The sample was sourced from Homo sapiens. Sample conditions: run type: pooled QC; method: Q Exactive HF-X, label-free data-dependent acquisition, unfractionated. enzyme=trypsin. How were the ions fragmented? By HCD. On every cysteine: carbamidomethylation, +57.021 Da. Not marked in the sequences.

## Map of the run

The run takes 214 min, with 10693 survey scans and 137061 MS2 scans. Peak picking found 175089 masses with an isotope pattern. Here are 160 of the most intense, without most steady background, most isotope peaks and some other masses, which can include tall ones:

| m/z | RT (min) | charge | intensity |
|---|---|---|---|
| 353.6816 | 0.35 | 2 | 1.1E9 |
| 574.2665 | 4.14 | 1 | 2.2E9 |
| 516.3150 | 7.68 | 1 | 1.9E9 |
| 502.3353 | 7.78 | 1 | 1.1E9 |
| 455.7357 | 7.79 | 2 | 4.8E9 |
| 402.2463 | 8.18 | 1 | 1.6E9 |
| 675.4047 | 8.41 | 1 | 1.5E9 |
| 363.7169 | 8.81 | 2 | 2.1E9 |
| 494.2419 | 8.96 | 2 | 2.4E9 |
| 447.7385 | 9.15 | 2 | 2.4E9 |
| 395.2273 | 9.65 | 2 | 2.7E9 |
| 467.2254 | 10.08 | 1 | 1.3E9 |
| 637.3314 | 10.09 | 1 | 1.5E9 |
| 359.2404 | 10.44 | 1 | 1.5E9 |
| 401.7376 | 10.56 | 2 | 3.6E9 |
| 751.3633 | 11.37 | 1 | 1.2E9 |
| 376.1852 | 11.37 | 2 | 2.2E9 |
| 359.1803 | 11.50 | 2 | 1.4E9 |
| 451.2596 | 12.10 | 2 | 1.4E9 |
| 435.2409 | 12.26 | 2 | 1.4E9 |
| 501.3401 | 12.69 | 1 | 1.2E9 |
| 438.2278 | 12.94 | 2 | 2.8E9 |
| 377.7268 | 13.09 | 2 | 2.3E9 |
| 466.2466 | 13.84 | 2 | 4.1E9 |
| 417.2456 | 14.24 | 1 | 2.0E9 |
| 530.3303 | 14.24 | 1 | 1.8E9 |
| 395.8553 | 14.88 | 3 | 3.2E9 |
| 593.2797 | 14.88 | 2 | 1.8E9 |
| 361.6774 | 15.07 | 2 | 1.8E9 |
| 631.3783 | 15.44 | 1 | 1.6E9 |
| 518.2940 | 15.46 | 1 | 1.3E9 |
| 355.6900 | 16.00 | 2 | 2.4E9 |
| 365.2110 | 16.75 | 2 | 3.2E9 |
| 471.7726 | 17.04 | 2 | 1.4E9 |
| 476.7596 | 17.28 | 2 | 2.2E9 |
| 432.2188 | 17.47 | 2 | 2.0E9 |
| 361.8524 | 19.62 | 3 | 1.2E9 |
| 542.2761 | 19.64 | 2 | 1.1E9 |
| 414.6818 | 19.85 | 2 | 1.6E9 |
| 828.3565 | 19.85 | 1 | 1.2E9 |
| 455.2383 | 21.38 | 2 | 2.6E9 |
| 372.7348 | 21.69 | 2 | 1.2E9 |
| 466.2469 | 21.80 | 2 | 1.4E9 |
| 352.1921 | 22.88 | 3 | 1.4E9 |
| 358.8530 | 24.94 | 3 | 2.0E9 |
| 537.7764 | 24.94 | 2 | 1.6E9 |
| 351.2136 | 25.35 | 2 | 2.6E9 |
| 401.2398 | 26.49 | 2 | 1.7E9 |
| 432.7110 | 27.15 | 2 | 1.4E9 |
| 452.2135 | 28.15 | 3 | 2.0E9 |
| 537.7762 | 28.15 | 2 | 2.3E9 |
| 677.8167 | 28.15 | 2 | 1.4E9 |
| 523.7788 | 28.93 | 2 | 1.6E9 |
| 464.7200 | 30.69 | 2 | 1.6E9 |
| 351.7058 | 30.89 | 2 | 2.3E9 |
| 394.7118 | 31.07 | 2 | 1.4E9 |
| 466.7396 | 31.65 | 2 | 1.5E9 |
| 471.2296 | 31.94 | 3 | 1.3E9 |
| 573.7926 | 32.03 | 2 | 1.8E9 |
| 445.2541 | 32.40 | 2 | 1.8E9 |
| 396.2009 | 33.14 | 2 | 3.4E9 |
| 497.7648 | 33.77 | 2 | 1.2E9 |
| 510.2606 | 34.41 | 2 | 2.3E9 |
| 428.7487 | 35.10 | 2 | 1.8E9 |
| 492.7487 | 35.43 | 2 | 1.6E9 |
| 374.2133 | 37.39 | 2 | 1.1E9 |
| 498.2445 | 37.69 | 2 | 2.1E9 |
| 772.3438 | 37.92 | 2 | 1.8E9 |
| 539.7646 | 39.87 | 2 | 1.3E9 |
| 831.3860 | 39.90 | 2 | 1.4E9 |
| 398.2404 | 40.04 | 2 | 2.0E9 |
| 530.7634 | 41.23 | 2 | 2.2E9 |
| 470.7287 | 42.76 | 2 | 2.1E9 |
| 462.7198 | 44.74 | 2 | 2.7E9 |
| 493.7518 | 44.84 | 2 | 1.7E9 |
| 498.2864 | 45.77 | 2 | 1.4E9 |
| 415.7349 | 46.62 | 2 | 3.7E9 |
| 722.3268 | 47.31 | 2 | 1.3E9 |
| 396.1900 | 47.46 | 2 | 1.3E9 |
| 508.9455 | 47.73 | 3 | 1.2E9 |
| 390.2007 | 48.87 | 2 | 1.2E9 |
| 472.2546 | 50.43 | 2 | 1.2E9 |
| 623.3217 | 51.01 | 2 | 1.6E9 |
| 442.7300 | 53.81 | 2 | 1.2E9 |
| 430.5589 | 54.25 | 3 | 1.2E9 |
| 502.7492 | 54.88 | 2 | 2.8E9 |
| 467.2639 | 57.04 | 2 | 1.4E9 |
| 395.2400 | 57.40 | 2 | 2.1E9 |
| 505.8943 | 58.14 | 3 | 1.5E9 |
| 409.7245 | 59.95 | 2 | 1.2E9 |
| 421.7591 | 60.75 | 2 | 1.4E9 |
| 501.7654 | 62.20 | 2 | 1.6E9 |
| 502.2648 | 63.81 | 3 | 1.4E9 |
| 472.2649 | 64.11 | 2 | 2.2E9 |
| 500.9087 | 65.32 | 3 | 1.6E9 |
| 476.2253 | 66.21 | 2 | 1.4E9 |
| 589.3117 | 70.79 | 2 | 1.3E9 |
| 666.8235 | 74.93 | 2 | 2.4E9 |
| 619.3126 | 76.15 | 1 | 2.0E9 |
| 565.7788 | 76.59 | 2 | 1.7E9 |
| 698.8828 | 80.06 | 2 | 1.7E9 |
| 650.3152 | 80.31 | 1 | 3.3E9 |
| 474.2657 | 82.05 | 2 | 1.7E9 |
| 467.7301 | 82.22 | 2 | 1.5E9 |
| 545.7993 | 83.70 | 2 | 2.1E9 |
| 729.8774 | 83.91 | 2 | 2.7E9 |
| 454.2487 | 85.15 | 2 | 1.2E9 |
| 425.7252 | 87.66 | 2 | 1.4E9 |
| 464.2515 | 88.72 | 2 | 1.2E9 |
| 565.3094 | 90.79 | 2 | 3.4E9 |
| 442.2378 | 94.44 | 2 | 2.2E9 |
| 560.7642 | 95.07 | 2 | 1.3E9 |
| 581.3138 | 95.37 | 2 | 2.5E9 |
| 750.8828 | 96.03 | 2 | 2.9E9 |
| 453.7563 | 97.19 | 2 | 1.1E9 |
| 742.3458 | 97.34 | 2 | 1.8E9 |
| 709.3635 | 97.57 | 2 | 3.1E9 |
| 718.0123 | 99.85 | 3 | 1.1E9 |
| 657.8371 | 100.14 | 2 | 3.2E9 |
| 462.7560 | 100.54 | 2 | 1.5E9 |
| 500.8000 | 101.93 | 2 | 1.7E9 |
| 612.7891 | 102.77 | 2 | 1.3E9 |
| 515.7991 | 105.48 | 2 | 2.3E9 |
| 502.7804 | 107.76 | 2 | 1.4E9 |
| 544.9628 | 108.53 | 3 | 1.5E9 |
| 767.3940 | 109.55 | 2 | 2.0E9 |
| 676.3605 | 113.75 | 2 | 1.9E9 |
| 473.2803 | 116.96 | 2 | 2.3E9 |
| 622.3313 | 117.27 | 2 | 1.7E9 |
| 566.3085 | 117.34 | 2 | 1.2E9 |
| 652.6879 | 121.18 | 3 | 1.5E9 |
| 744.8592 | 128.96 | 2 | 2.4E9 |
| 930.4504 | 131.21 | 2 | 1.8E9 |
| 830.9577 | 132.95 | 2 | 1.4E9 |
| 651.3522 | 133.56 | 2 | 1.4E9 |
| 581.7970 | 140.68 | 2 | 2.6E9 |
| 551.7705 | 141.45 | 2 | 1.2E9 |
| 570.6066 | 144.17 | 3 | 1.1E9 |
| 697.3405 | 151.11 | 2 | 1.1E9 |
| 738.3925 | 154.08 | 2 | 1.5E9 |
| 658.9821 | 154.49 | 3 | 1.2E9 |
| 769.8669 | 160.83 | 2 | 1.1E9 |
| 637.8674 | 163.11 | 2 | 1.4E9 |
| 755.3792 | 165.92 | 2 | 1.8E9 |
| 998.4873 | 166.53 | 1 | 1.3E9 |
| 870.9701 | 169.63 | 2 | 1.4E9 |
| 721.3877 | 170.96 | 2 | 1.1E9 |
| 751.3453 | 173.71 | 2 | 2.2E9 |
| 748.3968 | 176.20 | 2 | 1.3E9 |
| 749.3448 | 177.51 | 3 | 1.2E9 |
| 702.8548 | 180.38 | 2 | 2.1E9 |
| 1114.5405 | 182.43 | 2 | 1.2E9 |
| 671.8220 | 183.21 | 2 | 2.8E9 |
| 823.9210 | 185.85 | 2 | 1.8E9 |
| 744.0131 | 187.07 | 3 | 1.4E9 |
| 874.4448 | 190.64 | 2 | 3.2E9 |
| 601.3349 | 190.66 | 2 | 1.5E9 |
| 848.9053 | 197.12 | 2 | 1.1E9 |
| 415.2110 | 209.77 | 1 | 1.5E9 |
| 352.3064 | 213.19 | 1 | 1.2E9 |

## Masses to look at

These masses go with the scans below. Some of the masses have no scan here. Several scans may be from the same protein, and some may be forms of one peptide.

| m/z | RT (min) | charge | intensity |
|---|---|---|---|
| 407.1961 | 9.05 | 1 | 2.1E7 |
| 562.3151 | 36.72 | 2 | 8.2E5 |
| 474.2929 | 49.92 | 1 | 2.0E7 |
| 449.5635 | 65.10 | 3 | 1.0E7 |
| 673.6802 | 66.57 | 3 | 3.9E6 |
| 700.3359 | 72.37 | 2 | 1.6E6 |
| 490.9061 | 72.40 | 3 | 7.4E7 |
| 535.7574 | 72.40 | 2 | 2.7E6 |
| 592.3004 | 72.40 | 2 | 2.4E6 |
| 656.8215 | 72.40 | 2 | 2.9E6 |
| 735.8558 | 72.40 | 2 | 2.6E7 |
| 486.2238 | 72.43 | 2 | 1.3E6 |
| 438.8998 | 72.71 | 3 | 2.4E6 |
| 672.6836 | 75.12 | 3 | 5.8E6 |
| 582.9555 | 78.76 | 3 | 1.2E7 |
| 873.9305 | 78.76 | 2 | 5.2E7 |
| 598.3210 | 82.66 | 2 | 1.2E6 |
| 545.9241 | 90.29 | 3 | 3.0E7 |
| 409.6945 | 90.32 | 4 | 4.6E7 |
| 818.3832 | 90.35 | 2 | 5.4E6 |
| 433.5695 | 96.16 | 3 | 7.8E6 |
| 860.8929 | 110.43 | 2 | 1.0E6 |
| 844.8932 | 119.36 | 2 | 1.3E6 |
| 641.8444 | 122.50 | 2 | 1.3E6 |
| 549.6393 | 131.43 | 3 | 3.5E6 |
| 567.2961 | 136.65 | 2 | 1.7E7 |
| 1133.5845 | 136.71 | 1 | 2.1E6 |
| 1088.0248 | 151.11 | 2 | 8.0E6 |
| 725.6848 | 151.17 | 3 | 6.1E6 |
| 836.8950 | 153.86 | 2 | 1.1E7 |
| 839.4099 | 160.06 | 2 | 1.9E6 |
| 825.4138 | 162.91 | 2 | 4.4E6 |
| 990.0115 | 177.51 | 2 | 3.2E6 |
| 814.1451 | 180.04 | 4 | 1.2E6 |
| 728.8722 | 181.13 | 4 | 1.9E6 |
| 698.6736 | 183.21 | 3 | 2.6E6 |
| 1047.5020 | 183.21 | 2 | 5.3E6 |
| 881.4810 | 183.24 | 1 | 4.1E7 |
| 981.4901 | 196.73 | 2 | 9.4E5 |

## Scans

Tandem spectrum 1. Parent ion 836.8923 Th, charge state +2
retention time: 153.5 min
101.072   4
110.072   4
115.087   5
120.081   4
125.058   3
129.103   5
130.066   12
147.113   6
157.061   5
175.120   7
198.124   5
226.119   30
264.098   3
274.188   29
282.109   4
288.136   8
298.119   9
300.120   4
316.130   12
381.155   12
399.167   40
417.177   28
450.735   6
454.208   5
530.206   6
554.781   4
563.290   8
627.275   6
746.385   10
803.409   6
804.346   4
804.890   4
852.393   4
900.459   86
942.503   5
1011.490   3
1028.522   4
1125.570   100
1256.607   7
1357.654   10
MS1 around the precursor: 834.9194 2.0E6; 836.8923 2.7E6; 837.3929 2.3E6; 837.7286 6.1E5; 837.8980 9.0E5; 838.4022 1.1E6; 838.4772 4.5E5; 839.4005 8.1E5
Putative peptide: EWTMPQPGPPYDVR
Reliability: 99%
Competing matches: -
Protein: Myomesin-3 (MYOM3, Q5VTT5)
Annotation: 175.120 = y1 | 274.188 = y2 | 746.385 = y6 | 803.409 = y7 | 900.459 = y8 | 450.735 = y8²⁺ | 1028.522 = y9 | 1125.570 = y10 | 563.290 = y10²⁺ | 1256.607 = y11 | 1357.654 = y12 | 316.130 = b2 | 417.177 = b3 | 1011.490 = y9-NH3 | 554.781 = y10-NH3²⁺ | 298.119 = b2-H2O | 399.167 = b3-H2O | 530.206 = b4-H2O | 288.136 = a2 | 198.124 = int. PQ-CO | 226.119 = int. PQ | 627.275 = int. PGPPYD | 101.072 = imm Q

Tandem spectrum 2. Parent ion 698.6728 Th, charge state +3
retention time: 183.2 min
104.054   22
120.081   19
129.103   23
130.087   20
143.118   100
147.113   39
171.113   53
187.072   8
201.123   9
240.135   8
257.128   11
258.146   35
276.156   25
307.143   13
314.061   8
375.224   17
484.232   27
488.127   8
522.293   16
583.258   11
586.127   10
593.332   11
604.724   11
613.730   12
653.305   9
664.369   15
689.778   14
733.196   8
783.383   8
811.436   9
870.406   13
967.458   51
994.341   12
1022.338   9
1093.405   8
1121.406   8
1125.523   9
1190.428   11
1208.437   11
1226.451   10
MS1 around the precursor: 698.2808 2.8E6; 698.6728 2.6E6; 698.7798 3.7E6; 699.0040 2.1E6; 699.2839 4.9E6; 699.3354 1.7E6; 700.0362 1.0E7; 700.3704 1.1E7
Putative peptide: AANWAGVGELSAPSSLFECK
Reliability: 90%
Competing matches: -
Protein: Myomesin-3 (MYOM3, Q5VTT5)
Annotation: 147.113 = y1 | 307.143 = y2 | 583.258 = y4 | 783.383 = y6 | 870.406 = y7 | 967.458 = y8 | 484.232 = y8²⁺ | 1125.523 = y10 | 257.128 = b3 | 129.103 = y1-H2O | 130.087 = y1-NH3 | 653.305 = b7-NH3 | 120.081 = imm F

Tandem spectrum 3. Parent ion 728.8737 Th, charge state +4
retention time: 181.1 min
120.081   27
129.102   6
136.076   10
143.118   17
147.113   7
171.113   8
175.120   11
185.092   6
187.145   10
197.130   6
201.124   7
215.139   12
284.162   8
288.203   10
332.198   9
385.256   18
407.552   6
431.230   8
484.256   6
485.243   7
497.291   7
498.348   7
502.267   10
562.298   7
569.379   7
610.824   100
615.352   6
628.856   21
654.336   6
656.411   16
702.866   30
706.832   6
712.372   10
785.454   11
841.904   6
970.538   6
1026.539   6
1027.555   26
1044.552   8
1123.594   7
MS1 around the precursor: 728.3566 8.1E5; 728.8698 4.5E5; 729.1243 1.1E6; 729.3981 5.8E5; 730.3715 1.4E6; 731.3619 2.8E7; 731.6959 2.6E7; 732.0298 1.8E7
Putative peptide: ITISTDAFEDTVTIPSPPTNVHASEIR as its M+1 isotope
Reliability: 90%
Competing matches: -
Protein: Myomesin-3 (MYOM3, Q5VTT5)
Annotation: 175.120 = y1 | 288.203 = y2 | 712.372 = y6 | 1026.539 = y9 | 1123.594 = y10 | 562.298 = y10²⁺ | 610.824 = y11²⁺ | 407.552 = y11³⁺ | 654.336 = y12²⁺ | 702.866 = y13²⁺ | 215.139 = b2 | 197.130 = b2-H2O | 187.145 = a2 | 185.092 = int. PS | 201.124 = int. IS | 120.081 = imm F

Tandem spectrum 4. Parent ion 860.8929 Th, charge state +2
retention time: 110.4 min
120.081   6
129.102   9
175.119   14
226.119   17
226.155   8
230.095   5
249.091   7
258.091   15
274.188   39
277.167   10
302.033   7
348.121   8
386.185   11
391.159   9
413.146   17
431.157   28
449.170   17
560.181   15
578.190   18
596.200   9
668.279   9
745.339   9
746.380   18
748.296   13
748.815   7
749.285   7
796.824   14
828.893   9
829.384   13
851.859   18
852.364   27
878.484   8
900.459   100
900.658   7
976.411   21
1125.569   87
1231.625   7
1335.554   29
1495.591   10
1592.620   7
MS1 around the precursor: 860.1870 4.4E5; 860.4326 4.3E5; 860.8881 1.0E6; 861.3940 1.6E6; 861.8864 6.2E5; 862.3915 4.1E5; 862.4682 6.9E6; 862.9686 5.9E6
Compared with scan 1, the neutral mass is about 48.00 Da heavier. Shared peaks include that scan's y1, y2, y6, y8 and y10.
Putative peptide: EW[+31.9898]TM[+15.9949]PQPGPPYDVR
Reliability: 90%
Competing matches: -
Protein: Myomesin-3 (MYOM3, Q5VTT5)
Annotation: 175.119 = y1 | 274.188 = y2 | 746.380 = y6 | 900.459 = y8 | 1125.569 = y10 | 348.121 = b2 | 449.170 = b3 | 596.200 = b4 | 431.157 = b3-H2O | 578.190 = b4-H2O | 852.364 = precursor-NH3²⁺ | 226.119 = int. PQ | 249.091 = int. TM[+15.9949]

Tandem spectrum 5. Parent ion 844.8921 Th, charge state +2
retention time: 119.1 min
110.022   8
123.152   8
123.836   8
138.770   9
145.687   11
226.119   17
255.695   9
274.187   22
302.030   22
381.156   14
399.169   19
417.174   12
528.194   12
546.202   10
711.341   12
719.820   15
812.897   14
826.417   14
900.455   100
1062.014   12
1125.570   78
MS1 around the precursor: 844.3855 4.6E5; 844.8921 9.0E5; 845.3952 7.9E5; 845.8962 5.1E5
Against scan 1, the neutral mass is about 16.00 Da heavier. Recurring here: that scan's b3, y2, y8 and y10.
Putative peptide: EWTM[+15.9949]PQPGPPYDVR
Reliability: 90%
Competing matches: -
Protein: Myomesin-3 (MYOM3, Q5VTT5)
Annotation: 274.187 = y2 | 900.455 = y8 | 1125.570 = y10 | 417.174 = b3 | 399.169 = b3-H2O | 546.202 = b4-H2O | 812.897 = precursor-CH4SO²⁺ | 226.119 = int. PQ

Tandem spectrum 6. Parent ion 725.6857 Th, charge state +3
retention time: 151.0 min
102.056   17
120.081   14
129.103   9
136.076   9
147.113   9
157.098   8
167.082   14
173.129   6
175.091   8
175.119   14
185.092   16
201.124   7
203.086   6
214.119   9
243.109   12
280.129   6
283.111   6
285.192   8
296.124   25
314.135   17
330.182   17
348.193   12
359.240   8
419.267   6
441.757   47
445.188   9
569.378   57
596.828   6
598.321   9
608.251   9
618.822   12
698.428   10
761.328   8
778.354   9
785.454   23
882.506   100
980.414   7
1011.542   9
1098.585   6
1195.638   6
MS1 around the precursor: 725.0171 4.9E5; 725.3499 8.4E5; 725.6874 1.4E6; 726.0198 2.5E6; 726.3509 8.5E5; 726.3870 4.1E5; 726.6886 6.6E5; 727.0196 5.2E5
Putative peptide: AMNQYGLSDPSEPSEPIALR
Reliability: 99%
Competing matches: -
Protein: Myomesin-3 (MYOM3, Q5VTT5)
Annotation: 175.119 = y1 | 359.240 = y3 | 569.378 = y5 | 285.192 = y5²⁺ | 698.428 = y6 | 785.454 = y7 | 882.506 = y8 | 441.757 = y8²⁺ | 1011.542 = y9 | 1098.585 = y10 | 1195.638 = y11 | 598.321 = y11²⁺ | 203.086 = b2 | 445.188 = b4 | 608.251 = b5 | 778.354 = b7 | 980.414 = b9 | 761.328 = b7-NH3 | 175.091 = a2 | 157.098 = int. PS-CO | 167.082 = int. PS-H2O | 173.129 = int. LS-CO | 185.092 = int. PS | 201.124 = int. LS | 243.109 = int. NQ | 296.124 = int. PSE-H2O | 314.135 = int. PSE | 102.056 = imm E | 136.076 = imm Y

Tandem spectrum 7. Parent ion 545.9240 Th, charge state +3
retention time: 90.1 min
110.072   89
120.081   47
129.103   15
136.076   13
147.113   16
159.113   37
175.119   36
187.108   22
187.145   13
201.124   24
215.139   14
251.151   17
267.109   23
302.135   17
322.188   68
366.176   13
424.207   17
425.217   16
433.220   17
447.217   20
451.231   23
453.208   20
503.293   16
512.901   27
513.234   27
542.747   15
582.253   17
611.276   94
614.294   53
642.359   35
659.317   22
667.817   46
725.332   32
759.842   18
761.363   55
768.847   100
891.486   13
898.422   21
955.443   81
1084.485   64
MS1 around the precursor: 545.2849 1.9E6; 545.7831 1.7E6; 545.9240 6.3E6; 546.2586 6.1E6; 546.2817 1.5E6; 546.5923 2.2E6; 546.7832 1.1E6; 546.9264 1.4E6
Putative peptide: VSDLHEGHFYEFR
Reliability: 99%
Competing matches: -
Protein: Myomesin-3 (MYOM3, Q5VTT5)
Annotation: 175.119 = y1 | 322.188 = y2 | 451.231 = y3 | 614.294 = y4 | 761.363 = y5 | 898.422 = y6 | 955.443 = y7 | 1084.485 = y8 | 542.747 = y8²⁺ | 611.276 = y9²⁺ | 667.817 = y10²⁺ | 725.332 = y11²⁺ | 768.847 = y12²⁺ | 512.901 = y12³⁺ | 187.108 = b2 | 302.135 = b3 | 433.220 = y3-H2O | 759.842 = y12-H2O²⁺ | 159.113 = a2 | 251.151 = int. LH | 267.109 = int. HE | 366.176 = int. DLH | 453.208 = int. SDLH | 110.072 = imm H | 120.081 = imm F | 136.076 = imm Y | 513.234 = y12³⁺ isotope

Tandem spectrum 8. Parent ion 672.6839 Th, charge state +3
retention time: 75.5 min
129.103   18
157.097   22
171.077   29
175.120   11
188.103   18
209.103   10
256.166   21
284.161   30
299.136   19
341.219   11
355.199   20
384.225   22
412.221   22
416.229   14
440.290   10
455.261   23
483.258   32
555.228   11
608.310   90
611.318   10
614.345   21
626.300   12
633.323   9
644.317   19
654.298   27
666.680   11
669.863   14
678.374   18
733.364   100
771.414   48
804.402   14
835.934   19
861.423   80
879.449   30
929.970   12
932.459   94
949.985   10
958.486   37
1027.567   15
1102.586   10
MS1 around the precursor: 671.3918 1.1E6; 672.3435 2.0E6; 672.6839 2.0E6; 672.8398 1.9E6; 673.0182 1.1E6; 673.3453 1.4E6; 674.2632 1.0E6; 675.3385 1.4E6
Putative peptide: VGTSEWQTVNNKPIQGTR as its M+1 isotope
Reliability: 99%
Competing matches: -
Protein: Myomesin-3 (MYOM3, Q5VTT5)
Annotation: 175.120 = y1 | 1027.567 = y9 | 614.345 = y11²⁺ | 678.374 = y12²⁺ | 771.414 = y13²⁺ | 835.934 = y14²⁺ | 879.449 = y15²⁺ | 929.970 = y16²⁺ | 958.486 = y17²⁺ | 157.097 = b2 | 669.863 = y12-NH3²⁺ | 129.103 = a2 | 666.680 = precursor-NH3³⁺

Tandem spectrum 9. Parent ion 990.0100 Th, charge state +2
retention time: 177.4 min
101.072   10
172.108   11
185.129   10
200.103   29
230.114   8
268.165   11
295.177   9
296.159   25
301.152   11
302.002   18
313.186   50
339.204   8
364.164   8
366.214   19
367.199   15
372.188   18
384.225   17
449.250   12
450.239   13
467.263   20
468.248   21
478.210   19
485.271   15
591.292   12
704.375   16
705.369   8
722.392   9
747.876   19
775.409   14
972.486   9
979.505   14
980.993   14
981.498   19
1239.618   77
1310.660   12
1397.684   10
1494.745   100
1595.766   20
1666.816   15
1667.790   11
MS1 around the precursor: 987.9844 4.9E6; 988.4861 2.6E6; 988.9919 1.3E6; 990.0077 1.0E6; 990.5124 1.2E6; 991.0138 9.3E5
Putative peptide: QALATPSAPYGFALLNCGK
Reliability: 99%
Competing matches: -
Protein: Myomesin-3 (MYOM3, Q5VTT5)
Annotation: 364.164 = y3 | 478.210 = y4 | 591.292 = y5 | 704.375 = y6 | 775.409 = y7 | 979.505 = y9 | 1239.618 = y11 | 1310.660 = y12 | 1397.684 = y13 | 1494.745 = y14 | 747.876 = y14²⁺ | 1595.766 = y15 | 1666.816 = y16 | 200.103 = b2 | 313.186 = b3 | 384.225 = b4 | 485.271 = b5 | 295.177 = b3-H2O | 296.159 = b3-NH3 | 366.214 = b4-H2O | 367.199 = b4-NH3 | 467.263 = b5-H2O | 468.248 = b5-NH3 | 722.392 = b8-H2O | 101.072 = a1 | 172.108 = a2 | 980.993 = precursor-H2O²⁺ | 981.498 = precursor-NH3²⁺ | 185.129 = int. AL

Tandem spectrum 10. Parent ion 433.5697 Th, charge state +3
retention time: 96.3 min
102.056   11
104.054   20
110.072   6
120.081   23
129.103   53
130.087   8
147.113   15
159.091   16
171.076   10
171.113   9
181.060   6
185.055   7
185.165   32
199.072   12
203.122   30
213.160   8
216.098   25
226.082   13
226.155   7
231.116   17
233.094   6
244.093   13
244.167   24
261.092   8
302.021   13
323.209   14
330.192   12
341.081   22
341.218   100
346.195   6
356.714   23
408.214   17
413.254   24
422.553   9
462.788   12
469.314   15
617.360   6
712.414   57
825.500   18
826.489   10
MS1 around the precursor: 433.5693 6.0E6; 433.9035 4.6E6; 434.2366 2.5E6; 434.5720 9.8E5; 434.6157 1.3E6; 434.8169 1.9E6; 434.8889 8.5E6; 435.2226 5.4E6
Putative peptide: NEMVIGWKPPK
Reliability: 99%
Competing matches: -
Protein: Myomesin-3 (MYOM3, Q5VTT5)
Annotation: 147.113 = y1 | 244.167 = y2 | 341.218 = y3 | 171.113 = y3²⁺ | 469.314 = y4 | 712.414 = y6 | 356.714 = y6²⁺ | 825.500 = y7 | 413.254 = y7²⁺ | 462.788 = y8²⁺ | 244.093 = b2 | 129.103 = y1-H2O | 130.087 = y1-NH3 | 226.155 = y2-H2O | 323.209 = y3-H2O | 226.082 = b2-H2O | 216.098 = a2 | 185.165 = int. VI-CO | 203.122 = int. MV-CO | 213.160 = int. VI | 231.116 = int. MV | 233.094 = int. EM-CO | 261.092 = int. EM | 102.056 = imm E | 104.054 = imm M | 159.091 = imm W

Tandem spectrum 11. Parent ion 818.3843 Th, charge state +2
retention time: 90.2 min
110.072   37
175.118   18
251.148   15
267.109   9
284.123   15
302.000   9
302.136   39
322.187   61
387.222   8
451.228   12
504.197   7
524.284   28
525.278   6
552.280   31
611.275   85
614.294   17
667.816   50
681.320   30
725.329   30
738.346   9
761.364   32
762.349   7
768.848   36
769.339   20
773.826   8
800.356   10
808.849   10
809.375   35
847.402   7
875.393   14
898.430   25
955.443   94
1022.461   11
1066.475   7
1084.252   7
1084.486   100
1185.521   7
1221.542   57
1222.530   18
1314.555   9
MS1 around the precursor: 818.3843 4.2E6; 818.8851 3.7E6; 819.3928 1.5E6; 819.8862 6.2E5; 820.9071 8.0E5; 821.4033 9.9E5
The same neutral mass as scan 7, at another charge and at about the same time. Recurring here: that scan's y5, y6, y7, y8, y9²⁺, y10²⁺, y11²⁺ and y12²⁺.
Putative peptide: VSDLHEGHFYEFR
Reliability: 99%
Competing matches: -
Protein: Myomesin-3 (MYOM3, Q5VTT5)
Annotation: 175.118 = y1 | 322.187 = y2 | 451.228 = y3 | 614.294 = y4 | 761.364 = y5 | 898.430 = y6 | 955.443 = y7 | 1084.486 = y8 | 1221.542 = y9 | 611.275 = y9²⁺ | 667.816 = y10²⁺ | 725.329 = y11²⁺ | 768.848 = y12²⁺ | 302.136 = b3 | 552.280 = b5 | 681.320 = b6 | 738.346 = b7 | 875.393 = b8 | 1022.461 = b9 | 1185.521 = b10 | 1314.555 = b11 | 1066.475 = y8-H2O | 284.123 = b3-H2O | 524.284 = a5 | 847.402 = a8 | 809.375 = precursor-H2O²⁺ | 251.148 = int. LH | 267.109 = int. HE | 110.072 = imm H

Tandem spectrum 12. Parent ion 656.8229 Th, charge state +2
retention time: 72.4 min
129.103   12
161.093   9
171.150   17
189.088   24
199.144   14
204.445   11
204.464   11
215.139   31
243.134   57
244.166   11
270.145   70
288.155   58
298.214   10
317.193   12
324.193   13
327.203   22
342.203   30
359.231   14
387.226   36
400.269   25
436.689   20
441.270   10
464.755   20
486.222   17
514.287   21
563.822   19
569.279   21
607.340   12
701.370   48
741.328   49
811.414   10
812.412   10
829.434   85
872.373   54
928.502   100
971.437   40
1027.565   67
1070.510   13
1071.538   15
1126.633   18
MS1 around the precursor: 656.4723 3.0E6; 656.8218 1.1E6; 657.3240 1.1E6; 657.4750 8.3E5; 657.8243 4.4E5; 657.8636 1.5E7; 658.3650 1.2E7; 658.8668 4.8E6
Putative peptide: ELVVMGDHDAAR
Reliability: 99%
Competing matches: -
Protein: Myomesin-3 (MYOM3, Q5VTT5)
Annotation: 317.193 = y3 | 569.279 = y5 | 741.328 = y7 | 872.373 = y8 | 436.689 = y8²⁺ | 971.437 = y9 | 486.222 = y9²⁺ | 1070.510 = y10 | 243.134 = b2 | 342.203 = b3 | 441.270 = b4 | 324.193 = b3-H2O | 215.139 = a2

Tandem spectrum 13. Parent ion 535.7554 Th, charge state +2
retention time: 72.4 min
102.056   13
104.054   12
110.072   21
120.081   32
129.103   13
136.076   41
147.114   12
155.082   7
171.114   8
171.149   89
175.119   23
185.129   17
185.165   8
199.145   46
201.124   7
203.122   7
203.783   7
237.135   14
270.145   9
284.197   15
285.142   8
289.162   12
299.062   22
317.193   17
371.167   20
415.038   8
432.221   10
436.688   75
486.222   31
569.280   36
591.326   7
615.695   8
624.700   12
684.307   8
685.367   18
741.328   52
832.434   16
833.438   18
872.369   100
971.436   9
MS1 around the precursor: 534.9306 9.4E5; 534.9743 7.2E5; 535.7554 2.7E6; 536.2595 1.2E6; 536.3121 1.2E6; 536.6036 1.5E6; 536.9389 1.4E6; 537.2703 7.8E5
Relative to scan 12, this peptide measures about 242.13 Da lighter. The two peak together, so the shorter may have broken off the longer in the ion source. Shared peaks include that scan's y3, y5, y7, y8, y8²⁺, y9 and y9²⁺.
Putative peptide: VVMGDHDAAR
Reliability: 99%
Competing matches: -
Protein: Myomesin-3 (MYOM3, Q5VTT5)
Annotation: 175.119 = y1 | 317.193 = y3 | 432.221 = y4 | 569.280 = y5 | 285.142 = y5²⁺ | 684.307 = y6 | 741.328 = y7 | 371.167 = y7²⁺ | 872.369 = y8 | 436.688 = y8²⁺ | 971.436 = y9 | 486.222 = y9²⁺ | 199.145 = b2 | 171.149 = a2 | 104.054 = imm M | 110.072 = imm H

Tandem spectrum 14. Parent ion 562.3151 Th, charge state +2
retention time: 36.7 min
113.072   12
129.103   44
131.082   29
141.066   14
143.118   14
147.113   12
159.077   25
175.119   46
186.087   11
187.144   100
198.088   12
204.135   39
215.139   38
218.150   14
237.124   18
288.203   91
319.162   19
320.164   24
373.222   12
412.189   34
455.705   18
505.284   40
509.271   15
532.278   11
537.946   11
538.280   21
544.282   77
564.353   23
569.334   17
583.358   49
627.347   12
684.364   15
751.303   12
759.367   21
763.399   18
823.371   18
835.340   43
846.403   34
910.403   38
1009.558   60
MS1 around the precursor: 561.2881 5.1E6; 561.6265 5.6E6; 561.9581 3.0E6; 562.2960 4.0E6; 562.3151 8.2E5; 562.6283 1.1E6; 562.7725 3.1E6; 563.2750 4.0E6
Putative peptide: AVNQQPIPTR
Reliability: 35%
Competing matches: -
Protein: Myomesin-3 (MYOM3, Q5VTT5), if the peptide is right
Annotation: 175.119 = y1 | 373.222 = y3 | 583.358 = y5 | 143.118 = a2

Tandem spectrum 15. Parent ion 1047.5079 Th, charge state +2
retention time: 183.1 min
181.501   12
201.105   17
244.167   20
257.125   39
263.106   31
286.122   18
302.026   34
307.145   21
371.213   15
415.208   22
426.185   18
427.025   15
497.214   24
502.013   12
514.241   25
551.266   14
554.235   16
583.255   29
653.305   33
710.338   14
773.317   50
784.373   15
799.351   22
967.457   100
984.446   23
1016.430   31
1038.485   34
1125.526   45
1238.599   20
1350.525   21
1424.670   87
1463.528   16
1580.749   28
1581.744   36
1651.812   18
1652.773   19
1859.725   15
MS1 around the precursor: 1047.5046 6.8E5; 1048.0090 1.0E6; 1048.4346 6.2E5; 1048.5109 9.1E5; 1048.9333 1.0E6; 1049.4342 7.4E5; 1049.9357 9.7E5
Same neutral mass as scan 2, in a different charge state and at about the same time. The peaks in common include scan 2's b3, y2, y4, y8 and y10.
Putative peptide: AANWAGVGELSAPSSLFECK
Reliability: 99%
Competing matches: -
Protein: Myomesin-3 (MYOM3, Q5VTT5)
Annotation: 307.145 = y2 | 583.255 = y4 | 967.457 = y8 | 1038.485 = y9 | 1125.526 = y10 | 1238.599 = y11 | 1424.670 = y13 | 1580.749 = y15 | 1651.812 = y16 | 257.125 = b3 | 514.241 = b5 | 426.185 = b4-NH3 | 497.214 = b5-NH3 | 554.235 = b6-NH3 | 653.305 = b7-NH3 | 710.338 = b8-NH3 | 1581.744 = y15 isotope

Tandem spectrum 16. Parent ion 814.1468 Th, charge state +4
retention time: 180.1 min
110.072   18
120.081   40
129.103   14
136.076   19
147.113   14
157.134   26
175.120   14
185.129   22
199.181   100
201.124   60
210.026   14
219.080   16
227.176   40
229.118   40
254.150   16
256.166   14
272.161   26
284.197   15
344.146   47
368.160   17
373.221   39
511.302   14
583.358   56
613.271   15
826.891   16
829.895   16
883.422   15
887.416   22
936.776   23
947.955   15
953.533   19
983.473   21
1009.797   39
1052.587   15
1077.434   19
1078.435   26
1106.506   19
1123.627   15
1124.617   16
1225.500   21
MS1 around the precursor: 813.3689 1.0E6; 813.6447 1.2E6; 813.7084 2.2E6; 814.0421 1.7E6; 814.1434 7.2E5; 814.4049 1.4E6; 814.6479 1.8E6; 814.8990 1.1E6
Putative peptide: ILGYFLDQHDSEELDW[+31.9898]HAVNQQPIPTR
Reliability: 30%
Competing matches: -
Protein: Myomesin-3 (MYOM3, Q5VTT5), if the peptide is right
Annotation: 175.120 = y1 | 373.221 = y3 | 583.358 = y5 | 1052.587 = y9 | 1123.627 = y10 | 887.416 = y22³⁺ | 1009.797 = y25³⁺ | 227.176 = b2 | 284.197 = b3 | 199.181 = a2 | 201.124 = int. LD-CO | 229.118 = int. LD | 368.160 = int. GYF | 110.072 = imm H | 120.081 = imm F | 136.076 = imm Y

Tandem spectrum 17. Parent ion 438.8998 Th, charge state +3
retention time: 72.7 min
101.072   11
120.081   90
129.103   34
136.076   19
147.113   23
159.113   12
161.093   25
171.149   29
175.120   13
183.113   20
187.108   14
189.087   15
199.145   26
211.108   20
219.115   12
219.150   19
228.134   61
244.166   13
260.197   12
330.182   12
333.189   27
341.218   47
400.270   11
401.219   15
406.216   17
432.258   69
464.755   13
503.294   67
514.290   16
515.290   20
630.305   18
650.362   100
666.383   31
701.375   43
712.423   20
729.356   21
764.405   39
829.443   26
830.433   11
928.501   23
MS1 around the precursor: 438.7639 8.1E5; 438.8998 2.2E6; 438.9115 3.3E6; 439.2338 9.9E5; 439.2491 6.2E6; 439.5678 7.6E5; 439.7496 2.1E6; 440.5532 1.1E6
Against scan 10, the neutral mass is about 15.99 Da heavier. The peaks in common include that scan's y1, y2, y3 and y6.
Putative peptide: NEM[+15.9949]VIGWKPPK
Reliability: 70%
Competing matches: LRTSGEGLCPPK - 5%
Protein: Myomesin-3 (MYOM3, Q5VTT5), if the peptide is right
Annotation under the best match: 147.113 = y1 | 244.166 = y2 | 341.218 = y3 | 712.423 = y6 | 129.103 = y1-H2O
Further peaks fit a co-eluting peptide: TSVVVQWDRPK, 3+, precursor 438.91. Ions: 189.087 = b2 | 400.270 = y3 | 515.290 = y4 | 701.375 = y5 | 928.501 = y7

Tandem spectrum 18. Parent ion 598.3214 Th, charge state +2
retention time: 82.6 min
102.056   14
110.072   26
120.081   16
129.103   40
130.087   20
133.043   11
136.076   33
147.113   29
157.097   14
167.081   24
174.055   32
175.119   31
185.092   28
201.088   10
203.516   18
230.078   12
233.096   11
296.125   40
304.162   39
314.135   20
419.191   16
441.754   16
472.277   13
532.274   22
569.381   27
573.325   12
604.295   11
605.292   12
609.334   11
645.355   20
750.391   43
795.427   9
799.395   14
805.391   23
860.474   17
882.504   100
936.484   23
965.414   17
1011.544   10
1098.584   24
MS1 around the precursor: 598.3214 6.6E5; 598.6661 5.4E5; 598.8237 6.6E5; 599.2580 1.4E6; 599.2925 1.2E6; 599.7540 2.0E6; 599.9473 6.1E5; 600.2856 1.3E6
Against scan 6, this peptide measures about 979.41 Da lighter. Shared peaks include scan 6's y1, y5, y8, y8²⁺, y9 and y10.
Putative peptide: PSEPSEPIALR
Reliability: 99%
Competing matches: -
Protein: Myomesin-3 (MYOM3, Q5VTT5)
Annotation: 175.119 = y1 | 569.381 = y5 | 882.504 = y8 | 441.754 = y8²⁺ | 1011.544 = y9 | 1098.584 = y10 | 185.092 = b2 | 314.135 = b3 | 167.081 = b2-H2O | 296.125 = b3-H2O | 157.097 = a2 | 102.056 = imm E

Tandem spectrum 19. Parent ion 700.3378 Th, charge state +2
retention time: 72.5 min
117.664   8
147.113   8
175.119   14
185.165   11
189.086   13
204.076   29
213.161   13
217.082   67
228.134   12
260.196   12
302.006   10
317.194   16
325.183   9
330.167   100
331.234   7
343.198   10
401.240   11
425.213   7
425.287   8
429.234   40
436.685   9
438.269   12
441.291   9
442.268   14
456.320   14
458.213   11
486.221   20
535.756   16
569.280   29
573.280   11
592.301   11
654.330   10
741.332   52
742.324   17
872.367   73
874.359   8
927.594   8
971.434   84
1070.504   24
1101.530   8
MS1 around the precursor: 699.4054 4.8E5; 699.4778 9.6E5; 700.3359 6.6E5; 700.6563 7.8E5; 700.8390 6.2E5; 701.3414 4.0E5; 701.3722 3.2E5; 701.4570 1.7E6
Against scan 12, this peptide measures about 87.03 Da heavier. The two peak together, so the shorter may have broken off the longer in the ion source. Recurring here: that scan's y3, y5, y7, y8, y8²⁺, y9, y9²⁺ and y10. Moved by the same mass: scan 12's b2 to 330.167 (b3 here), b3 to 429.234 (b4 here).
Putative peptide: SELVVMGDHDAAR
Reliability: 99%
Competing matches: -
Protein: Myomesin-3 (MYOM3, Q5VTT5)
Annotation: 175.119 = y1 | 317.194 = y3 | 569.280 = y5 | 741.332 = y7 | 872.367 = y8 | 436.685 = y8²⁺ | 971.434 = y9 | 486.221 = y9²⁺ | 1070.504 = y10 | 535.756 = y10²⁺ | 592.301 = y11²⁺ | 217.082 = b2 | 330.167 = b3 | 429.234 = b4 | 189.086 = a2 | 401.240 = a4 | 185.165 = int. LV-CO | 213.161 = int. LV

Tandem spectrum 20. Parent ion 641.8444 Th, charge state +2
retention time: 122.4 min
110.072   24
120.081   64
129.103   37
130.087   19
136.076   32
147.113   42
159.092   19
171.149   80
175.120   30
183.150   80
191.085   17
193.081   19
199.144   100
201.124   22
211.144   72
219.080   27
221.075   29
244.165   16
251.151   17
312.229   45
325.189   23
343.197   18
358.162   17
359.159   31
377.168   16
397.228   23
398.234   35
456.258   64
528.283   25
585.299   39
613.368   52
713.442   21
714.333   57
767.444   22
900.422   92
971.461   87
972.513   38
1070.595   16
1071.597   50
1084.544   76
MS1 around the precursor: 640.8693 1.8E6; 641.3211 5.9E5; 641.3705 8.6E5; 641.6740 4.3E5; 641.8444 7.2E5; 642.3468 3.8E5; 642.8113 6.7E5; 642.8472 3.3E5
Putative peptide: VVLAWEEPSPR
Reliability: 99%
Competing matches: -
Protein: Myomesin-3 (MYOM3, Q5VTT5)
Annotation: 175.120 = y1 | 456.258 = y4 | 585.299 = y5 | 900.422 = y7 | 971.461 = y8 | 1084.544 = y9 | 199.144 = b2 | 312.229 = b3 | 171.149 = a2 | 159.092 = imm W

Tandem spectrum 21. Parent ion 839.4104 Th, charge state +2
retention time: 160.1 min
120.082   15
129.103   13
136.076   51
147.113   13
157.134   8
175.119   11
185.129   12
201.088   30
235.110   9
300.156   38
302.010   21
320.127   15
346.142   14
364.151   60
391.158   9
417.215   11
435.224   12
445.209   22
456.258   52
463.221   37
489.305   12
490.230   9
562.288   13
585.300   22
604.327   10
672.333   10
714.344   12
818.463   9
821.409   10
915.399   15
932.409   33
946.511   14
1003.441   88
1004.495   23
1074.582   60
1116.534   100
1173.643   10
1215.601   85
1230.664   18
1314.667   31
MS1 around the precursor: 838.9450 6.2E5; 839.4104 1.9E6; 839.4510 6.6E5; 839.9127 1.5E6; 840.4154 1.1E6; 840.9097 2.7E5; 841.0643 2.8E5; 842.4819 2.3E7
Compared with scan 20, this peptide measures about 395.13 Da heavier. Shared peaks include that scan's y1, y4 and y5.
Putative peptide: EAYVVLAW[+31.9898]EEPSPR
Reliability: 90%
Competing matches: -
Protein: Myomesin-3 (MYOM3, Q5VTT5)
Annotation: 175.119 = y1 | 456.258 = y4 | 585.300 = y5 | 714.344 = y6 | 932.409 = y7 | 1003.441 = y8 | 1116.534 = y9 | 1215.601 = y10 | 1314.667 = y11 | 201.088 = b2 | 364.151 = b3 | 463.221 = b4 | 562.288 = b5 | 346.142 = b3-H2O | 445.209 = b4-H2O | 435.224 = a4 | 157.134 = int. LA-CO | 185.129 = int. LA | 235.110 = int. AY | 136.076 = imm Y

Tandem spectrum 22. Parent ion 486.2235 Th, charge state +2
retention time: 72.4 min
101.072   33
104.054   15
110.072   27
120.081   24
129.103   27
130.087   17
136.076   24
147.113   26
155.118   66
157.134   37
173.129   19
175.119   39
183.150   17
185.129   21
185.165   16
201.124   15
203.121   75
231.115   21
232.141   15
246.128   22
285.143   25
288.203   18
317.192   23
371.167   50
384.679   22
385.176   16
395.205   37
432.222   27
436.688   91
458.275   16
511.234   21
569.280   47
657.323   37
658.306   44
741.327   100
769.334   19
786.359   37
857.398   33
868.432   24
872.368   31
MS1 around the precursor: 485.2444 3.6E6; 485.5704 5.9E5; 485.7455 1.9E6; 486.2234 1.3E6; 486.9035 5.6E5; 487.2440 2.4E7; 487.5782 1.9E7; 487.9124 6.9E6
Compared with scan 13, the neutral mass is about 99.06 Da lighter. The two peak together, so the shorter may have broken off the longer in the ion source. The peaks in common include scan 13's y3, y4, y5, y5²⁺, y7, y7²⁺, y8 and y8²⁺.
Putative peptide: VMGDHDAAR
Reliability: 99%
Competing matches: -
Protein: Myomesin-3 (MYOM3, Q5VTT5)
Annotation: 175.119 = y1 | 317.192 = y3 | 432.222 = y4 | 569.280 = y5 | 285.143 = y5²⁺ | 741.327 = y7 | 371.167 = y7²⁺ | 872.368 = y8 | 436.688 = y8²⁺ | 231.115 = b2 | 203.121 = a2 | 104.054 = imm M | 110.072 = imm H

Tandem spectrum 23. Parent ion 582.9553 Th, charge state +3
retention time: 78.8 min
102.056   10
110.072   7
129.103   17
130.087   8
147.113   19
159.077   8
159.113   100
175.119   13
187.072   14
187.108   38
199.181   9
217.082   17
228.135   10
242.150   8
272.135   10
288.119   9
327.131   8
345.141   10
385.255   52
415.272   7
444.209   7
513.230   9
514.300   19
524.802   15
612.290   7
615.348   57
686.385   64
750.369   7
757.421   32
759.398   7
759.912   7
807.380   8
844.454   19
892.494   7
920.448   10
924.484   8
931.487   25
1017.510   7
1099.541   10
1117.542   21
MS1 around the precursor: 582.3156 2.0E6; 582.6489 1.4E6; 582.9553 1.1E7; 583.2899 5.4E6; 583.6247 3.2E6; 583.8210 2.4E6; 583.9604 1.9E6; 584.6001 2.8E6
Putative peptide: SVSEAGVGESSAATEPIR
Reliability: 99%
Competing matches: -
Protein: Myomesin-3 (MYOM3, Q5VTT5)
Annotation: 175.119 = y1 | 385.255 = y3 | 514.300 = y4 | 615.348 = y5 | 686.385 = y6 | 757.421 = y7 | 844.454 = y8 | 931.487 = y9 | 1117.542 = y11 | 187.108 = b2 | 1099.541 = y11-H2O | 513.230 = b6-H2O | 159.113 = a2 | 159.077 = int. SA | 187.072 = int. GE | 217.082 = int. SE | 228.135 = int. AGV | 288.119 = int. SEA | 345.141 = int. SEAG | 102.056 = imm E

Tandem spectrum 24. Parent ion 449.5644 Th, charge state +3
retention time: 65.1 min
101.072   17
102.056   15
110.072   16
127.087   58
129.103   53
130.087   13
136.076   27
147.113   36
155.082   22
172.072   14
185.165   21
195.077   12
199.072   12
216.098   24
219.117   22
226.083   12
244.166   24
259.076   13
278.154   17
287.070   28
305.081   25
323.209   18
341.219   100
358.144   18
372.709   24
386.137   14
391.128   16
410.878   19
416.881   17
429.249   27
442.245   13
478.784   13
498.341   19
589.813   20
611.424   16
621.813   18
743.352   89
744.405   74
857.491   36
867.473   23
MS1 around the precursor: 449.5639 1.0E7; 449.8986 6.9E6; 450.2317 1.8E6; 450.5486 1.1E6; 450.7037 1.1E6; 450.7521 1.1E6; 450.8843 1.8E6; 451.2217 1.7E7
Against scan 10, this peptide measures about 47.98 Da heavier. The peaks in common include scan 10's y1, y2 and y3.
Putative peptide: NEM[+15.9949]VIGW[+31.9898]KPPK
Reliability: 90%
Competing matches: -
Protein: Myomesin-3 (MYOM3, Q5VTT5)
Annotation: 147.113 = y1 | 244.166 = y2 | 341.219 = y3 | 744.405 = y6 | 372.709 = y6²⁺ | 857.491 = y7 | 429.249 = y7²⁺ | 478.784 = y8²⁺ | 391.128 = b3 | 129.103 = y1-H2O | 130.087 = y1-NH3 | 323.209 = y3-H2O | 226.083 = b2-H2O | 216.098 = a2 | 102.056 = imm E

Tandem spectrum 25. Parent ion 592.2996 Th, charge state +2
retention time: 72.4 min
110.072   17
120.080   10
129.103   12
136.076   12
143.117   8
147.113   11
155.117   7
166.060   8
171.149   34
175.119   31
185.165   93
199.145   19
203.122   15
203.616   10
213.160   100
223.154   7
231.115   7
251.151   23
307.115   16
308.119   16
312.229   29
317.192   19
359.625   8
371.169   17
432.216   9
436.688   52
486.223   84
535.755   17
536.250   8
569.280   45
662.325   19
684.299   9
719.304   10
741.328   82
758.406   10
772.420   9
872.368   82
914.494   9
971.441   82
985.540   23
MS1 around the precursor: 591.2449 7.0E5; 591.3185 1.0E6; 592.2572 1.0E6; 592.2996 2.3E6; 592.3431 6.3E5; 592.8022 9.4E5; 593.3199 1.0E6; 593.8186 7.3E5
Against scan 13, the neutral mass is about 113.09 Da heavier. The two peak together, so the shorter may have broken off the longer in the ion source. The peaks in common include scan 13's y3, y5, y7, y7²⁺, y8, y8²⁺, y9 and y9²⁺. Moved by the same mass: that scan's b2 to 312.229 (b3 here).
Putative peptide: LVVMGDHDAAR
Reliability: 99%
Competing matches: -
Protein: Myomesin-3 (MYOM3, Q5VTT5)
Annotation: 175.119 = y1 | 317.192 = y3 | 569.280 = y5 | 741.328 = y7 | 371.169 = y7²⁺ | 872.368 = y8 | 436.688 = y8²⁺ | 971.441 = y9 | 486.223 = y9²⁺ | 535.755 = y10²⁺ | 213.160 = b2 | 312.229 = b3 | 185.165 = a2 | 171.149 = int. VV-CO | 199.145 = int. VV | 203.122 = int. VM-CO | 231.115 = int. VM | 110.072 = imm H

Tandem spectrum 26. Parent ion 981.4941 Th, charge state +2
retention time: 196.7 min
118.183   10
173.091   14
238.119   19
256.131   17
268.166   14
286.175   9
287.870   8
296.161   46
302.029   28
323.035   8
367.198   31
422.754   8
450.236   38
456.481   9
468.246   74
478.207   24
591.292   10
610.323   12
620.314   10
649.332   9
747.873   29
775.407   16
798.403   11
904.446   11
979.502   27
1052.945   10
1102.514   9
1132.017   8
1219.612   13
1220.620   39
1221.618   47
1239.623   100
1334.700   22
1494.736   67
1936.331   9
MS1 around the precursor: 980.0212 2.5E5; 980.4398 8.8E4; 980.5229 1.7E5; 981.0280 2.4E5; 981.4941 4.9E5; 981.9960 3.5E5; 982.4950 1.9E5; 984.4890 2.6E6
Against scan 9, this peptide measures about 17.03 Da lighter. Shared peaks include that scan's y4, y5, y7, y9, y11, y14 and y14²⁺. Shifted by that mass: scan 9's b3 to 296.161, b4 to 367.198, b5 to 468.246.
Putative peptide: [-17.0265]-QALATPSAPYGFALLNCGK
Reliability: 90%
Competing matches: -
Protein: Myomesin-3 (MYOM3, Q5VTT5)
Annotation: 478.207 = y4 | 591.292 = y5 | 775.407 = y7 | 979.502 = y9 | 1239.623 = y11 | 620.314 = y11²⁺ | 1494.736 = y14 | 747.873 = y14²⁺ | 798.403 = y15²⁺ | 296.161 = b3 | 367.198 = b4 | 468.246 = b5 | 450.236 = b5-H2O | 268.166 = a3 | 173.091 = int. AT | 238.119 = int. PSA-H2O | 256.131 = int. PSA | 286.175 = int. LAT | 649.332 = int. PYGFAL

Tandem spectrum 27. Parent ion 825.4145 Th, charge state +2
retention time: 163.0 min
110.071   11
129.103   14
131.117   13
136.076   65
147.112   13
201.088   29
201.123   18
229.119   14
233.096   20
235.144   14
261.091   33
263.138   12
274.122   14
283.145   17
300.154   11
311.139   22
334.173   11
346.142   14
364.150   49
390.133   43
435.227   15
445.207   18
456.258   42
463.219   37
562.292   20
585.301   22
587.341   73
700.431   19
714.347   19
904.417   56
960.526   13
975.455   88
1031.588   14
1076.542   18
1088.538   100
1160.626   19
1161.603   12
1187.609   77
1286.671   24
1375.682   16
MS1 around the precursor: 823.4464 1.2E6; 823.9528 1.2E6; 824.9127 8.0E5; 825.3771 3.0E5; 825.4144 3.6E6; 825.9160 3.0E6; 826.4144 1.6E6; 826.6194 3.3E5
Against scan 21, this peptide measures about 27.99 Da lighter. Recurring here: scan 21's b2, b3, b4, b5, y4, y5 and y6. Shifted by that mass: scan 21's y7 to 904.417, y8 to 975.455, y9 to 1088.538, y10 to 1187.609, y11 to 1286.671.
Putative peptide: EAYVVLAW[+3.9949]EEPSPR
Reliability: 90%
Competing matches: -
Protein: Myomesin-3 (MYOM3, Q5VTT5)
Annotation: 456.258 = y4 | 585.301 = y5 | 714.347 = y6 | 904.417 = y7 | 975.455 = y8 | 1088.538 = y9 | 1187.609 = y10 | 1286.671 = y11 | 201.088 = b2 | 364.150 = b3 | 463.219 = b4 | 562.292 = b5 | 346.142 = b3-H2O | 445.207 = b4-H2O | 435.227 = a4 | 235.144 = int. YV-CO | 263.138 = int. YV | 136.076 = imm Y

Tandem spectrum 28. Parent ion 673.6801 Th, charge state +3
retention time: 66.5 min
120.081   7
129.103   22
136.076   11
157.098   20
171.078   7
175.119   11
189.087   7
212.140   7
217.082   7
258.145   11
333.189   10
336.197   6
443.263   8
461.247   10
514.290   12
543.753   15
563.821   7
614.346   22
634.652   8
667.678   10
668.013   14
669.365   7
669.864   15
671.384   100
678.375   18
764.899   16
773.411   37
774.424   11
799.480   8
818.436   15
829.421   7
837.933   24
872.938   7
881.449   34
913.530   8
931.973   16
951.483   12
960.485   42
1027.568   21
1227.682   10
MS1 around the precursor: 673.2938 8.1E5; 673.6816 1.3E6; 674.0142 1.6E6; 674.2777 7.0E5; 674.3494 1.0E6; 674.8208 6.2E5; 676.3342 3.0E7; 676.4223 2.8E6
Putative peptide: VGTSEW[+3.9949]QTVNNKPIQGTR
Reliability: 90%
Competing matches: -
Protein: Myomesin-3 (MYOM3, Q5VTT5)
Annotation: 175.119 = y1 | 333.189 = y3 | 461.247 = y4 | 671.384 = y6 | 336.197 = y6²⁺ | 799.480 = y7 | 913.530 = y8 | 1027.568 = y9 | 514.290 = y9²⁺ | 563.821 = y10²⁺ | 1227.682 = y11 | 614.346 = y11²⁺ | 678.375 = y12²⁺ | 773.411 = y13²⁺ | 837.933 = y14²⁺ | 881.449 = y15²⁺ | 931.973 = y16²⁺ | 960.485 = y17²⁺ | 157.098 = b2 | 258.145 = b3 | 669.365 = y12-H2O²⁺ | 669.864 = y12-NH3²⁺ | 764.899 = y13-NH3²⁺ | 829.421 = y14-NH3²⁺ | 872.938 = y15-NH3²⁺ | 951.483 = y17-H2O²⁺ | 129.103 = a2 | 667.678 = precursor-H2O³⁺ | 668.013 = precursor-NH3³⁺ | 171.078 = int. TS-H2O | 189.087 = int. TS | 217.082 = int. SE

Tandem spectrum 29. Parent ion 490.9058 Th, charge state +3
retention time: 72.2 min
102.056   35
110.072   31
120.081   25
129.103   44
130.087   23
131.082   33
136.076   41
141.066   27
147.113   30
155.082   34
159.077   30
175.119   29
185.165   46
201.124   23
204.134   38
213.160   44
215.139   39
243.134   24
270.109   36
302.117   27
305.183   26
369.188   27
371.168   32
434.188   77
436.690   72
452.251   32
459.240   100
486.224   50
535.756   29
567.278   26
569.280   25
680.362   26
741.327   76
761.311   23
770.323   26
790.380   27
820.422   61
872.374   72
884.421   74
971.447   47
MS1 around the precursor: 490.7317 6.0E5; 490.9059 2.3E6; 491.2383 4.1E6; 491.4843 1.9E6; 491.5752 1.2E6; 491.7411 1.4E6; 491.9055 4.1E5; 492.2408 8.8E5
Relative to scan 19, this peptide measures about 71.03 Da heavier. The two peak together, so the shorter may have broken off the longer in the ion source. The peaks in common include that scan's y1, y5, y7, y8, y8²⁺, y9, y9²⁺ and y10²⁺.
Putative peptide: ASELVVMGDHDAAR
Reliability: 99%
Competing matches: -
Protein: Myomesin-3 (MYOM3, Q5VTT5)
Annotation: 175.119 = y1 | 569.280 = y5 | 741.327 = y7 | 371.168 = y7²⁺ | 872.374 = y8 | 436.690 = y8²⁺ | 971.447 = y9 | 486.224 = y9²⁺ | 535.756 = y10²⁺ | 159.077 = b2 | 141.066 = b2-H2O | 270.109 = b3-H2O | 884.421 = b9-H2O | 131.082 = a2 | 185.165 = int. LV-CO | 213.160 = int. LV | 215.139 = int. EL-CO | 243.134 = int. EL | 102.056 = imm E | 110.072 = imm H

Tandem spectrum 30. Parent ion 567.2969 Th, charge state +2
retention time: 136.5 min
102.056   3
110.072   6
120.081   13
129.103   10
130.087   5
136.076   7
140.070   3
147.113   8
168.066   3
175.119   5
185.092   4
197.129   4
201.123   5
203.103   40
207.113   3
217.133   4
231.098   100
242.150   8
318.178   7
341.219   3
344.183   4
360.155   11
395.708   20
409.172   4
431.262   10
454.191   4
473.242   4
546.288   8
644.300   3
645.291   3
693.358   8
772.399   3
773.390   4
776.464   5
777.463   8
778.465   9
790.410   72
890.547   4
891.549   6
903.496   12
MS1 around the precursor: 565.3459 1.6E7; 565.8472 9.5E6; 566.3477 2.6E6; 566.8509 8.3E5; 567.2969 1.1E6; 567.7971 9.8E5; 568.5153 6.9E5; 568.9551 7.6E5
Putative peptide: TEIPFDLGNK
Reliability: 99%
Competing matches: -
Protein: Myomesin-3 (MYOM3, Q5VTT5)
Annotation: 147.113 = y1 | 318.178 = y3 | 431.262 = y4 | 546.288 = y5 | 693.358 = y6 | 790.410 = y7 | 395.708 = y7²⁺ | 903.496 = y8 | 231.098 = b2 | 344.183 = b3 | 129.103 = y1-H2O | 130.087 = y1-NH3 | 772.399 = y7-H2O | 773.390 = y7-NH3 | 203.103 = a2 | 360.155 = int. PFD | 473.242 = int. IPFD | 102.056 = imm E | 120.081 = imm F

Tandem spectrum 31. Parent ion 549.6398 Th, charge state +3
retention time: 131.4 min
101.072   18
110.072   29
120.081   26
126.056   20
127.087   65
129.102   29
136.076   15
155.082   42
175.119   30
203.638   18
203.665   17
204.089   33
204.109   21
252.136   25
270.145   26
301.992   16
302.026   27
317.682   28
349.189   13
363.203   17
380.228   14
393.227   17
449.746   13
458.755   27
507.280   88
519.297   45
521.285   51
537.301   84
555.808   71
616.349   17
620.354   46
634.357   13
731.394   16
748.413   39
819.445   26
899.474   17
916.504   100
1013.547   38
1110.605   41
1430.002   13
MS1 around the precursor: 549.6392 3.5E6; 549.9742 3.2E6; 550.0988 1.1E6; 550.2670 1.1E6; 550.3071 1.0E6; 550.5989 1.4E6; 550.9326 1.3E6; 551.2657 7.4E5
Putative peptide: GPPATLPPPAQVQAFR
Reliability: 98%
Competing matches: -
Protein: Myomesin-3 (MYOM3, Q5VTT5)
Annotation: 175.119 = y1 | 393.227 = y3 | 521.285 = y4 | 620.354 = y5 | 748.413 = y6 | 819.445 = y7 | 916.504 = y8 | 458.755 = y8²⁺ | 1013.547 = y9 | 507.280 = y9²⁺ | 1110.605 = y10 | 555.808 = y10²⁺ | 155.082 = b2 | 252.136 = b3 | 537.301 = b6 | 634.357 = b7 | 899.474 = y8-NH3 | 519.297 = b6-H2O | 616.349 = b7-H2O | 127.087 = a2 | 270.145 = int. PAT | 363.203 = int. PPPA | 101.072 = imm Q | 120.081 = imm F

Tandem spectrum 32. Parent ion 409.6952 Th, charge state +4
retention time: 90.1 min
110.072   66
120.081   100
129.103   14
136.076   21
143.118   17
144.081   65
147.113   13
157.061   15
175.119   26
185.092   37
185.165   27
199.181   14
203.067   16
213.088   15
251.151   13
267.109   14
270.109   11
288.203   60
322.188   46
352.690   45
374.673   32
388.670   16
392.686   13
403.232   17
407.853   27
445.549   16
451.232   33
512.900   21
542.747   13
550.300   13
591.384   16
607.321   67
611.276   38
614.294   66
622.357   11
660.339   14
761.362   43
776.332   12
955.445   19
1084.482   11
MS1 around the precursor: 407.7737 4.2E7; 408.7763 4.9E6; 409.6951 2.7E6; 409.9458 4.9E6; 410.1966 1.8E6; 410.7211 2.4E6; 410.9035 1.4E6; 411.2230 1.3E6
The same neutral mass as scan 7, at another charge and at about the same time. Shared peaks include scan 7's y3, y4, y5, y7, y8, y8²⁺, y9²⁺ and y12³⁺.
Putative peptide: VSDLHEGHFYEFR
Reliability: 99%
Competing matches: -
Protein: Myomesin-3 (MYOM3, Q5VTT5)
Annotation: 175.119 = y1 | 322.188 = y2 | 451.232 = y3 | 614.294 = y4 | 761.362 = y5 | 955.445 = y7 | 1084.482 = y8 | 542.747 = y8²⁺ | 611.276 = y9²⁺ | 407.853 = y9³⁺ | 445.549 = y10³⁺ | 512.900 = y12³⁺ | 203.067 = int. SD | 251.151 = int. LH | 267.109 = int. HE | 110.072 = imm H | 120.081 = imm F | 136.076 = imm Y

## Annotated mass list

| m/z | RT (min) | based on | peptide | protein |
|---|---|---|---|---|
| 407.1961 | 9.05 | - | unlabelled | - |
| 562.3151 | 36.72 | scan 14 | AVNQQPIPTR (only a guess) | MYOM3, if the peptide is right |
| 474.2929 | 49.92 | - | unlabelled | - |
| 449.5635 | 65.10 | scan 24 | NEM[+15.9949]VIGW[+31.9898]KPPK | MYOM3 |
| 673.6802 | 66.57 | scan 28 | VGTSEW[+3.9949]QTVNNKPIQGTR | MYOM3 |
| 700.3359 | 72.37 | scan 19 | SELVVMGDHDAAR | MYOM3 |
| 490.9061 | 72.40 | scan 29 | ASELVVMGDHDAAR | MYOM3 |
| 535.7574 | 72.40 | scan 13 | VVMGDHDAAR | MYOM3 |
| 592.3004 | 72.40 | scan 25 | LVVMGDHDAAR | MYOM3 |
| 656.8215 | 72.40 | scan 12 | ELVVMGDHDAAR | MYOM3 |
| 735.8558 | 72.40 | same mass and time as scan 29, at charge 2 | ASELVVMGDHDAAR | MYOM3 |
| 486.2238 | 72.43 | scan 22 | VMGDHDAAR | MYOM3 |
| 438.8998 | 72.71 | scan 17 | NEM[+15.9949]VIGWKPPK (uncertain) | MYOM3, if the peptide is right |
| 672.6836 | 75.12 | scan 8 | VGTSEWQTVNNKPIQGTR as its M+1 isotope | MYOM3 |
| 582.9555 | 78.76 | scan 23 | SVSEAGVGESSAATEPIR | MYOM3 |
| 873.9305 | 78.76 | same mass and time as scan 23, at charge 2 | SVSEAGVGESSAATEPIR | MYOM3 |
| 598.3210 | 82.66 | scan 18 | PSEPSEPIALR | MYOM3 |
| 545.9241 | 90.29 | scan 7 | VSDLHEGHFYEFR | MYOM3 |
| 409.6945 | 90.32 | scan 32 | VSDLHEGHFYEFR | MYOM3 |
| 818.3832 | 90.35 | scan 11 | VSDLHEGHFYEFR | MYOM3 |
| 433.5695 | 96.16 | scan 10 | NEMVIGWKPPK | MYOM3 |
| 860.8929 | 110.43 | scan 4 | EW[+31.9898]TM[+15.9949]PQPGPPYDVR | MYOM3 |
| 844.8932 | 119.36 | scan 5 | EWTM[+15.9949]PQPGPPYDVR | MYOM3 |
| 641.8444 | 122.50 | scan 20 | VVLAWEEPSPR | MYOM3 |
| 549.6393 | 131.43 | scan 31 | GPPATLPPPAQVQAFR | MYOM3 |
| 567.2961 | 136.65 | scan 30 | TEIPFDLGNK | MYOM3 |
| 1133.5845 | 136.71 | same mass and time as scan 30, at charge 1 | TEIPFDLGNK | MYOM3 |
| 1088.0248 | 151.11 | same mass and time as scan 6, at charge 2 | AMNQYGLSDPSEPSEPIALR | MYOM3 |
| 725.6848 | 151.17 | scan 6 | AMNQYGLSDPSEPSEPIALR | MYOM3 |
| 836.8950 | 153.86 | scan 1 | EWTMPQPGPPYDVR | MYOM3 |
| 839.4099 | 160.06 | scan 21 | EAYVVLAW[+31.9898]EEPSPR | MYOM3 |
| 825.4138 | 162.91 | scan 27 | EAYVVLAW[+3.9949]EEPSPR | MYOM3 |
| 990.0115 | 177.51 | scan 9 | QALATPSAPYGFALLNCGK | MYOM3 |
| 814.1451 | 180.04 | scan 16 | ILGYFLDQHDSEELDW[+31.9898]HAVNQQPIPTR (only a guess) | MYOM3, if the peptide is right |
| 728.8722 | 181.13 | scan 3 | ITISTDAFEDTVTIPSPPTNVHASEIR as its M+1 isotope | MYOM3 |
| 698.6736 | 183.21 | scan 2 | AANWAGVGELSAPSSLFECK | MYOM3 |
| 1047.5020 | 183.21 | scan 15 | AANWAGVGELSAPSSLFECK | MYOM3 |
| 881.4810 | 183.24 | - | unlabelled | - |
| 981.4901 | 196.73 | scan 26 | [-17.0265]-QALATPSAPYGFALLNCGK | MYOM3 |

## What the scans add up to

- Scans 1, 2, 3, 4, 5, 6, 7, 8, 9, 10, 11, 12, 13, 15, 18, 19, 20, 21, 22, 23, 24, 25, 26, 27, 28, 29, 30, 31 and 32: 20 peptides of Myomesin-3 (MYOM3, Q5VTT5). These scans cover residues 461-474, 477-527, 577-612, 640-657, 675-692, 695-724, 761-773 and 776-809 of its 1437 residues. Scans 14, 16 and 17 may belong here too.